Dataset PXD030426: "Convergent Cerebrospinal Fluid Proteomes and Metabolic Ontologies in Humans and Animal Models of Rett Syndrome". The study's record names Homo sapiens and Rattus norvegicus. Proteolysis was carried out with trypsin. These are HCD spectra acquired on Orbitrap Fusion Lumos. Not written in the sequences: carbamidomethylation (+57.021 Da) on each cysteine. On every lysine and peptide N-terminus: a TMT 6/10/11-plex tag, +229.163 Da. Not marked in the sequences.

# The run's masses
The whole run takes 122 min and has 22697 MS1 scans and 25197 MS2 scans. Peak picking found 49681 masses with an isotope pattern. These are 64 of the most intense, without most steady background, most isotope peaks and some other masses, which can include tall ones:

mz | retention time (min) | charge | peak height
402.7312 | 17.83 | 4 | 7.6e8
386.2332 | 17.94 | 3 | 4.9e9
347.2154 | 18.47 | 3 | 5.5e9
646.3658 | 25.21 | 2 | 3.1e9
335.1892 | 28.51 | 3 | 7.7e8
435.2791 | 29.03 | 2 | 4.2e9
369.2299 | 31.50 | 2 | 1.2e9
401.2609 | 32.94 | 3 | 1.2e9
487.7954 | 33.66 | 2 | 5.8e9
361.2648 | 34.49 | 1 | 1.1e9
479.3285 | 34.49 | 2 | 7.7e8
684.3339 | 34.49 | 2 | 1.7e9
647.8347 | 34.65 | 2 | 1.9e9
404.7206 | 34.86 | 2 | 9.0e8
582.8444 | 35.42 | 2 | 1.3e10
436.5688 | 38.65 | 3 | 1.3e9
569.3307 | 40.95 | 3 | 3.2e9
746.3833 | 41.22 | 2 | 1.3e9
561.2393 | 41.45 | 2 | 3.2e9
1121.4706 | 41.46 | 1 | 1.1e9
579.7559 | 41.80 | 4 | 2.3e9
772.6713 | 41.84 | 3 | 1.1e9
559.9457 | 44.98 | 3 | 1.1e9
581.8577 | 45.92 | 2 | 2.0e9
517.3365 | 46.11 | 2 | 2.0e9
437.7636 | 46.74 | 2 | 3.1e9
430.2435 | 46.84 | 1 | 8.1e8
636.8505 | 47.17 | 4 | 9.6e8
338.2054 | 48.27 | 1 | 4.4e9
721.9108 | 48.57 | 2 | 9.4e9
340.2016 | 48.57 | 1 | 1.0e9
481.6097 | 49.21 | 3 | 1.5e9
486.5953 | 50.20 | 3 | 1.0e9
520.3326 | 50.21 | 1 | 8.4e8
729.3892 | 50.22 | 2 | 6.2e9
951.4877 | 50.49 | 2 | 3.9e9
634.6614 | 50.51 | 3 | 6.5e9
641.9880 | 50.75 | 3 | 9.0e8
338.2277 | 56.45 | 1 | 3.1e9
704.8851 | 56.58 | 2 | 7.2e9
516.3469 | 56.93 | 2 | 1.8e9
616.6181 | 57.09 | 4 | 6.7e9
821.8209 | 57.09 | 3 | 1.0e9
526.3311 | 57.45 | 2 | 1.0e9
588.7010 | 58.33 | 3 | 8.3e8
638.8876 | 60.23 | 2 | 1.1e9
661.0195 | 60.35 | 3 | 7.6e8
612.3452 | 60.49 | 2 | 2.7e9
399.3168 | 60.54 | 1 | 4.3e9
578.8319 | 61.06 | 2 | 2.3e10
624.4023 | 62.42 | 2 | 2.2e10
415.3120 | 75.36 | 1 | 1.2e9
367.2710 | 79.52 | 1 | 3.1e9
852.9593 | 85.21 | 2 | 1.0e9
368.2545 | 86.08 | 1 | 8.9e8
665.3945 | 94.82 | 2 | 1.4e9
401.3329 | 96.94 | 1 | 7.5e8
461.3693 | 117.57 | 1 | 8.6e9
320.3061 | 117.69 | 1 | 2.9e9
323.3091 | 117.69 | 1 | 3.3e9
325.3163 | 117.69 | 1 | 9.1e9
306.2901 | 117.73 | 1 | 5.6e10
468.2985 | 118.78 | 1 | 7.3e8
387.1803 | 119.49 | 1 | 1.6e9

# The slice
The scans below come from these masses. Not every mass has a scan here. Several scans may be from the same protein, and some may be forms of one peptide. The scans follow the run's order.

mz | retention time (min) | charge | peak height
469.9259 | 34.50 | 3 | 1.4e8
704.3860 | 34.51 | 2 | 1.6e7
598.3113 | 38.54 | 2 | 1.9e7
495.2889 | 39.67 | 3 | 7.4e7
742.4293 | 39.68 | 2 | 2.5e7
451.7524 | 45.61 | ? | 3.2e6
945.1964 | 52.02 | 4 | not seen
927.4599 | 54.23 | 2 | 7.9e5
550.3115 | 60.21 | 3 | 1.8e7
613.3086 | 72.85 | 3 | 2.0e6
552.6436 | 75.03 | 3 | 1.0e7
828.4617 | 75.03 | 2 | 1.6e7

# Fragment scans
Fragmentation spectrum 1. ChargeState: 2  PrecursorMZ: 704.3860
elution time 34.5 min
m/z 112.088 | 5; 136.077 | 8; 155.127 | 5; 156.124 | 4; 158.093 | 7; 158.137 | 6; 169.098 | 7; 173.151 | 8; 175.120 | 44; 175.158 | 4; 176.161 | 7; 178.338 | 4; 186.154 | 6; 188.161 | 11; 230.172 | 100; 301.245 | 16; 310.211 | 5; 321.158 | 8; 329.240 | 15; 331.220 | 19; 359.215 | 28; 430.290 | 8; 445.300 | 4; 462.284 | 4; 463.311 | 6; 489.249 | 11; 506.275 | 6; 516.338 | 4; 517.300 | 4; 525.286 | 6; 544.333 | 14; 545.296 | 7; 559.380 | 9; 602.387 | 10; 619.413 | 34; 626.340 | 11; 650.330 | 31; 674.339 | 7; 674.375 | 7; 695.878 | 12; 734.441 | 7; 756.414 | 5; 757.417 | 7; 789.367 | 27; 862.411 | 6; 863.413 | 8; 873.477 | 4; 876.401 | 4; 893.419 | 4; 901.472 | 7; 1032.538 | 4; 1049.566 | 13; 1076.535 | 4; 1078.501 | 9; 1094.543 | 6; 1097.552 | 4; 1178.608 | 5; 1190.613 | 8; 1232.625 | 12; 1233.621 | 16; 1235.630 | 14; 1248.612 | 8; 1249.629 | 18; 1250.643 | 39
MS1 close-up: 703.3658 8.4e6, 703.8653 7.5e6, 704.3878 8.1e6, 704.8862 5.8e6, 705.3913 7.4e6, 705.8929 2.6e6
Call: EWEDSKR
Assignment confidence: 0.99
Annotation: 112.088 R-NH3 immonium | 158.093 y1-NH3 | 175.120 y1 | 230.172 cleaved tag | 331.220 a1 | 359.215 b1 | 517.300 a2 | 525.286 y6++ | 545.296 b2 | 602.387 y3-NH3 | 619.413 y3 | 674.339 b3 | 695.878 prec-NH3++ | 734.441 y4 | 789.367 b4 | 876.401 b5 | 1032.538 y6-NH3 | 1049.566 y6

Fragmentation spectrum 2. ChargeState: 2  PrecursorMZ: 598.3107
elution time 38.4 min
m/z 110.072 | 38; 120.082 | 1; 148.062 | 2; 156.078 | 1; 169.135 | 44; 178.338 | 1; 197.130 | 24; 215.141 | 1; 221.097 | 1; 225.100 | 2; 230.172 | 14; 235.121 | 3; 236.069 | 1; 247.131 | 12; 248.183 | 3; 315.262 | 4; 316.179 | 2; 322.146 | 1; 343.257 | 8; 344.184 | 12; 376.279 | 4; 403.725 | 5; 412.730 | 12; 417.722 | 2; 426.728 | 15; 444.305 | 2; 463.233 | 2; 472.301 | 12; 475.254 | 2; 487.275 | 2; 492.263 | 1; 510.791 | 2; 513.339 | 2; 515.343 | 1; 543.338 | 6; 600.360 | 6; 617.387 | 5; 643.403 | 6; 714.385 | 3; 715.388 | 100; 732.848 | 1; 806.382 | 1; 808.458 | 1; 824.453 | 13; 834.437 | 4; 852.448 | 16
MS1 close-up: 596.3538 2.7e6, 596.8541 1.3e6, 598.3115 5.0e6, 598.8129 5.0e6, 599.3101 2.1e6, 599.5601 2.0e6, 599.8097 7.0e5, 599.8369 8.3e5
Call: LEAGDHPVE
Assignment confidence: 0.99
Annotation: 110.072 H immonium | 148.062 y1 | 169.135 int(PV-CO) | 197.130 int(PV) | 230.172 cleaved tag | 235.121 int(HP) | 247.131 y2 | 315.262 a1 | 343.257 b1 | 344.184 y3 | 417.722 b6-H2O++ | 426.728 b6++ | 444.305 a2 | 463.233 y4-H2O | 472.301 b2 | 475.254 b7++ | 515.343 a3 | 543.338 b3 | 600.360 b4 | 715.388 b5 | 824.453 a6 | 834.437 b6-H2O | 852.448 b6

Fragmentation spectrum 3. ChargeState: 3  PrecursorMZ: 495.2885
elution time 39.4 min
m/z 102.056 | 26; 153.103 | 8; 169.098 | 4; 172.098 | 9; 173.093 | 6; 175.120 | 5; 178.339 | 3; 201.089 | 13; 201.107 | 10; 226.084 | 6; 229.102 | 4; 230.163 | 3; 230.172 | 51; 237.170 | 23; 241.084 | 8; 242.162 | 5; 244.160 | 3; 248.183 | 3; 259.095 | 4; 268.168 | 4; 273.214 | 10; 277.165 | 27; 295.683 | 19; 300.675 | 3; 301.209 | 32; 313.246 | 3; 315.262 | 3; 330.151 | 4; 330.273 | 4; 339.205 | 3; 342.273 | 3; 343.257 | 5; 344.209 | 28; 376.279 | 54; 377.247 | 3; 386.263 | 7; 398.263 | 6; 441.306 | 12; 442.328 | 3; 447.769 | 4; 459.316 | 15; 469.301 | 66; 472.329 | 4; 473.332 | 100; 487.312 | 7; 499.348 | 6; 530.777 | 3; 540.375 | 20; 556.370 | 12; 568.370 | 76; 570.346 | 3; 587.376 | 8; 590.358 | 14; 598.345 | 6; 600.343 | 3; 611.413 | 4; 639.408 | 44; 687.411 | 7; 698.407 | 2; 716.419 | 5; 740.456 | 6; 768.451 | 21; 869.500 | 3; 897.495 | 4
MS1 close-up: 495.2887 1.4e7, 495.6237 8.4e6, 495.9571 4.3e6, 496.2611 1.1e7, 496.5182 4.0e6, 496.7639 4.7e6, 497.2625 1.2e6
Call: APAVAEENPK
Assignment confidence: 0.99
Annotation: 102.056 E immonium | 169.098 int(PA) | 173.093 int(AE-CO) | 201.089 int(AE) | 230.172 cleaved tag | 237.170 y2++ | 241.084 int(EE-H2O) | 259.095 int(EE) | 268.168 int(PAV) | 273.214 a1 | 301.209 b1 | 339.205 int(PAVA) | 376.279 y1 | 398.263 b2 | 441.306 a3 | 469.301 b3 | 473.332 y2 | 540.375 a4 | 568.370 b4 | 570.346 y3-NH3 | 587.376 y3 | 611.413 a5 | 639.408 b5 | 698.407 y4-H2O | 716.419 y4 | 740.456 a6 | 768.451 b6 | 869.500 a7 | 897.495 b7

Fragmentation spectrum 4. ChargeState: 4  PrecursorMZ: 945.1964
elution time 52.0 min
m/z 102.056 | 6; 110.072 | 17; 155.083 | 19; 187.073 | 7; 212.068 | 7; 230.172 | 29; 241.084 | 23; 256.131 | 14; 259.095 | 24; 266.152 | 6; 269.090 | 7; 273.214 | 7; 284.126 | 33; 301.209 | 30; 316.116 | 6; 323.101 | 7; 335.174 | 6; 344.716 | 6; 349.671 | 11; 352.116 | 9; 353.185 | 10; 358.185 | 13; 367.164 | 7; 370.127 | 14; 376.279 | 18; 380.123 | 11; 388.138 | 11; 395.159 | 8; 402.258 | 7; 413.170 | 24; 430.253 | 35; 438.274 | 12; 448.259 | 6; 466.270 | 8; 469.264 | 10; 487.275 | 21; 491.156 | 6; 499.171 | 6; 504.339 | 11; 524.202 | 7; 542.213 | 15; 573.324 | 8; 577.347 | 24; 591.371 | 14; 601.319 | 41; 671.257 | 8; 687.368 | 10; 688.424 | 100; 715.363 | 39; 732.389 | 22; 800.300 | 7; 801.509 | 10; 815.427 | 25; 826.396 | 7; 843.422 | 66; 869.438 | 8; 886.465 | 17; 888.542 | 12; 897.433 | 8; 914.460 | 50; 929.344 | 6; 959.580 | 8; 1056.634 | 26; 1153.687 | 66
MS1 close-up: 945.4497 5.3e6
Call: AEGNNQAPGEEEEEEEEATNTHPPASLPSQK
Assignment confidence: 0.99
Annotation: 102.056 E immonium | 110.072 H immonium | 155.083 int(PG) | 187.073 int(EG) | 230.172 cleaved tag | 241.084 int(EE-H2O) | 256.131 int(PAS) | 259.095 int(EE) | 266.152 int(PPA) | 273.214 a1 | 284.126 int(PGE) | 301.209 b1 | 316.116 int(GEE) | 344.716 y4++ | 353.185 int(PPAS) | 370.127 int(EEE-H2O) | 376.279 y1 | 388.138 int(EEE) | 402.258 a2 | 413.170 int(PGEE) | 430.253 b2 | 466.270 int(PPASL) | 469.264 b3-H2O | 487.275 b3 | 504.339 y2 | 542.213 int(PGEEE) | 573.324 a4 | 577.347 y9++ | 591.371 y3 | 601.319 b4 | 671.257 int(PGEEEE) | 687.368 a5 | 688.424 y4 | 715.363 b5 | 801.509 y5 | 815.427 a6 | 826.396 b6-NH3 | 843.422 b6 | 886.465 a7 | 888.542 y6 | 897.433 b7-NH3 | 914.460 b7 | 959.580 y7 | 1056.634 y8 | 1153.687 y9

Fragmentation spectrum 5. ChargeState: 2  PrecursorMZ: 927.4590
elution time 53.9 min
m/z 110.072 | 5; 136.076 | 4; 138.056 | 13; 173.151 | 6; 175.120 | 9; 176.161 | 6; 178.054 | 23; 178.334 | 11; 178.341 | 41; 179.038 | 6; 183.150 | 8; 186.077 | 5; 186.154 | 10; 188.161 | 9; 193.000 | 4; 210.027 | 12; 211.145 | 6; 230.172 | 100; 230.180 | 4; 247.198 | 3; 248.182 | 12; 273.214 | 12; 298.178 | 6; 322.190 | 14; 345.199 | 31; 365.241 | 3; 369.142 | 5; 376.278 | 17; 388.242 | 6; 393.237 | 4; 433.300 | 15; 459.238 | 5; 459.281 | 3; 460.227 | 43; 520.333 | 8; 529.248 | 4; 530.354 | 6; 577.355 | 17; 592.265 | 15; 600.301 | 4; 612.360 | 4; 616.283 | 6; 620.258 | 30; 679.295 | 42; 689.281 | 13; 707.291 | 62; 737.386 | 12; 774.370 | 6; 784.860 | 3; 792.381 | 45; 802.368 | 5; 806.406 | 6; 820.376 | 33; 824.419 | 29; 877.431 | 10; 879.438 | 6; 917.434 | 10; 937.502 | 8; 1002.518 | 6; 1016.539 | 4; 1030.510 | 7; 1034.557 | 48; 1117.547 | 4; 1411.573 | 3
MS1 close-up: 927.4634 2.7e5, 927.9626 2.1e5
Call: DDCSLPLSCGSGK
Assignment confidence: 0.99
Annotation: 183.150 int(LP-CO) | 211.145 int(LP) | 230.172 cleaved tag | 298.178 int(SLP) | 345.199 b1 | 376.278 y1 | 433.300 y2 | 460.227 b2 | 520.333 y3 | 577.355 y4 | 592.265 a3 | 620.258 b3 | 679.295 a4 | 689.281 b4-H2O | 707.291 b4 | 737.386 y5 | 792.381 a5 | 802.368 b5-H2O | 806.406 y6-H2O | 820.376 b5 | 824.419 y6 | 917.434 b6 | 937.502 y7 | 1002.518 a7 | 1016.539 y8-H2O | 1030.510 b7 | 1034.557 y8 | 1117.547 b8

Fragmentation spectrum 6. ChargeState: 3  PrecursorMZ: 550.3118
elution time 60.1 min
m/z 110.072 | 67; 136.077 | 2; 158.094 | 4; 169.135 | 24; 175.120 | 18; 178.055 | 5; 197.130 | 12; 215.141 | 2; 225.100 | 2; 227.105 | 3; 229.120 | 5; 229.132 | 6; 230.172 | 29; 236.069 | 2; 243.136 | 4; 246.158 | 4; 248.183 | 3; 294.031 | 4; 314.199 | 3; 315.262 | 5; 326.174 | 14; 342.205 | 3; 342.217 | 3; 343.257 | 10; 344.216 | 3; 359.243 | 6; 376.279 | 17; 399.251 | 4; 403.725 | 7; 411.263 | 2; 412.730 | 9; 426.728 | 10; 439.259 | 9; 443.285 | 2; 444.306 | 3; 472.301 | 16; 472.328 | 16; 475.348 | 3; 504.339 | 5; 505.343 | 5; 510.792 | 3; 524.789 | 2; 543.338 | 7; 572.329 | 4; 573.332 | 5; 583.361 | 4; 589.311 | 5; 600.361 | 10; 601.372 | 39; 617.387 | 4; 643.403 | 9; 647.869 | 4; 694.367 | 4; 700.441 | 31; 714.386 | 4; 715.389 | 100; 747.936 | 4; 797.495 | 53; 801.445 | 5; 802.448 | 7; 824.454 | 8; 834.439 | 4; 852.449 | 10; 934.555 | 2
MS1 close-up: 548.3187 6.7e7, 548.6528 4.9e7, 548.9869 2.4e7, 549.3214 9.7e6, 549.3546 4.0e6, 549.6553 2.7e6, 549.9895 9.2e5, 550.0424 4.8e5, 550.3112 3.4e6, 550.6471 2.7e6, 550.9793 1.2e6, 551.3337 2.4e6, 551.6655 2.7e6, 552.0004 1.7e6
Relative to scan 2, this peptide measures about 453.31 Da heavier. Recurring here: that scan's b1, b2, b3, b4, b5, b6 and b6++. Shifted by that mass: scan 2's y1 to 601.372 (y5 here), y2 to 700.441 (y6 here), y3 to 797.495 (y7 here).
Call: LEAGDHPVELLAR
Assignment confidence: 0.99
Annotation: 110.072 H immonium | 158.094 y1-NH3 | 169.135 int(PV-CO) | 175.120 y1 | 197.130 int(PV) | 215.141 int(EL-CO) | 229.120 int(VE) | 229.132 y2-NH3 | 230.172 cleaved tag | 243.136 int(EL) | 246.158 y2 | 315.262 a1 | 326.174 int(PVE) | 342.205 int(VEL) | 342.217 y3-NH3 | 343.257 b1 | 359.243 y3 | 399.251 y7++ | 426.728 b6++ | 439.259 int(PVEL) | 444.306 a2 | 472.301 b2 | 472.328 y4 | 524.789 b8++ | 543.338 b3 | 583.361 y5-H2O | 589.311 b9++ | 600.361 b4 | 601.372 y5 | 700.441 y6 | 715.389 b5 | 797.495 y7 | 824.454 a6 | 834.439 b6-H2O | 852.449 b6 | 934.555 y8

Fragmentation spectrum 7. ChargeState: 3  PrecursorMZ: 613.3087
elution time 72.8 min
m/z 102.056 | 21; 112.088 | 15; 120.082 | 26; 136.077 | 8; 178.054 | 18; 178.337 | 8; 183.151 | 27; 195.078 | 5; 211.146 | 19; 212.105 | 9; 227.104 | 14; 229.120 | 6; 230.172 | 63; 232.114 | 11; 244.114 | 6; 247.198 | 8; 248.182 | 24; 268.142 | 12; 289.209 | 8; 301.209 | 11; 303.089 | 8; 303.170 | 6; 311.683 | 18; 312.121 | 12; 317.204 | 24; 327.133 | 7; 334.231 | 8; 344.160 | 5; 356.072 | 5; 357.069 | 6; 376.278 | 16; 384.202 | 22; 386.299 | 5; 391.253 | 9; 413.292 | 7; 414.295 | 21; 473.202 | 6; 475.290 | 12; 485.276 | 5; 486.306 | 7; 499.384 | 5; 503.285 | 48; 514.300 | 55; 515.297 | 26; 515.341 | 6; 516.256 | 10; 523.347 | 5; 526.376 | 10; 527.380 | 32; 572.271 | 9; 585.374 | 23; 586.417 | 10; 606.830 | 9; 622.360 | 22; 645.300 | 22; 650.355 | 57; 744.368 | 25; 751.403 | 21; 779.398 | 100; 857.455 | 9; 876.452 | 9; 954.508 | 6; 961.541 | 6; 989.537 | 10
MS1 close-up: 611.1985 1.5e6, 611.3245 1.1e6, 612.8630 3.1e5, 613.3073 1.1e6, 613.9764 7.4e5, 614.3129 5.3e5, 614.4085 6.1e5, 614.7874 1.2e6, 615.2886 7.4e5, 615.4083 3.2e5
Call: no peptide assigned

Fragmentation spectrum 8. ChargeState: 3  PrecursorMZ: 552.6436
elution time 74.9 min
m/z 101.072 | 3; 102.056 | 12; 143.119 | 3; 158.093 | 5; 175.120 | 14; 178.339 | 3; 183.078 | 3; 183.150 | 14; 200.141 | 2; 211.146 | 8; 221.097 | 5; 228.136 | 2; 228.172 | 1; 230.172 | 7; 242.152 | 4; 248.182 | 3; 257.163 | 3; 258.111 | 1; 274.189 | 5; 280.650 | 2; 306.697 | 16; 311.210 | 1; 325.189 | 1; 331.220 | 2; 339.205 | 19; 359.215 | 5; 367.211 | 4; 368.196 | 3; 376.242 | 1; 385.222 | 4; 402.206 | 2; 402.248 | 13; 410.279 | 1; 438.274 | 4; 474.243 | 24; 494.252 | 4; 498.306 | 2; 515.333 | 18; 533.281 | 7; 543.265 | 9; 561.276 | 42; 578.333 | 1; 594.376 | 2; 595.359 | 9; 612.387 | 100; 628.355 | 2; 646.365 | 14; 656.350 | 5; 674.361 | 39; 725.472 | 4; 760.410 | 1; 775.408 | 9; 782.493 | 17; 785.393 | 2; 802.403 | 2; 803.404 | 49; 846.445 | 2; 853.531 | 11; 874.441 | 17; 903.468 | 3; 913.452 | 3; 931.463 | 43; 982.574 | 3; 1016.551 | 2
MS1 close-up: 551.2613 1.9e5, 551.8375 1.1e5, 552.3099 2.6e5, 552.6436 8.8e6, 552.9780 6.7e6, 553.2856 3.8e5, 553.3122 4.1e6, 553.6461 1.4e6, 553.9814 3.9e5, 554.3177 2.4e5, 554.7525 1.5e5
Call: EDSLEAGLPLQVR
Assignment confidence: 0.99
Annotation: 101.072 Q immonium | 102.056 E immonium | 158.093 y1-NH3 | 175.120 y1 | 183.150 int(LP-CO) | 200.141 int(QV-CO) | 211.146 int(LP) | 228.136 int(QV) | 230.172 cleaved tag | 242.152 int(LQ) | 257.163 y2-NH3 | 258.111 int(EAG) | 274.189 y2 | 306.697 y5++ | 331.220 a1 | 339.205 int(PLQ) | 359.215 b1 | 385.222 y3-NH3 | 402.248 y3 | 438.274 int(PLQV) | 474.243 b2 | 498.306 y4-NH3 | 515.333 y4 | 533.281 a3 | 543.265 b3-H2O | 561.276 b3 | 595.359 y5-NH3 | 612.387 y5 | 646.365 a4 | 656.350 b4-H2O | 674.361 b4 | 725.472 y6 | 775.408 a5 | 782.493 y7 | 785.393 b5-H2O | 803.404 b5 | 846.445 a6 | 853.531 y8 | 874.441 b6 | 903.468 a7 | 913.452 b7-H2O | 931.463 b7 | 982.574 y9

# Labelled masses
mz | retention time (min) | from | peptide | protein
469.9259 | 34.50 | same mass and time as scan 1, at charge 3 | EWEDSKR | CHGA
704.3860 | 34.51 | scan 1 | EWEDSKR | CHGA
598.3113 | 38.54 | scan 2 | LEAGDHPVE | SPARC
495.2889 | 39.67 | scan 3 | APAVAEENPK | IGFBP6
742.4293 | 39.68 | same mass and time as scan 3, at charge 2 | APAVAEENPK | IGFBP6
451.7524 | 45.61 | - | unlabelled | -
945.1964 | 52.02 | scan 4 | AEGNNQAPGEEEEEEEEATNTHPPASLPSQK | CHGA
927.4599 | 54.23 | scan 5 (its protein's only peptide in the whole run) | DDCSLPLSCGSGK | CHRD (rests on one peptide)
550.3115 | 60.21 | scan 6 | LEAGDHPVELLAR | SPARC
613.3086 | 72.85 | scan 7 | unlabelled | -
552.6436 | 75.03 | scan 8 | EDSLEAGLPLQVR | CHGA
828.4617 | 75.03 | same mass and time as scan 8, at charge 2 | EDSLEAGLPLQVR | CHGA

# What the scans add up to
- Scans 1, 4 and 8: 3 peptides of Chromogranin-A (CHGA, P10645, Homo sapiens). These scans cover residues 163-193, 335-341 and 400-412 of its 457 residues.
- Scans 2 and 6: 2 peptides of SPARC (SPARC, P09486, Homo sapiens). These scans cover residues 206-218 of its 303 residues.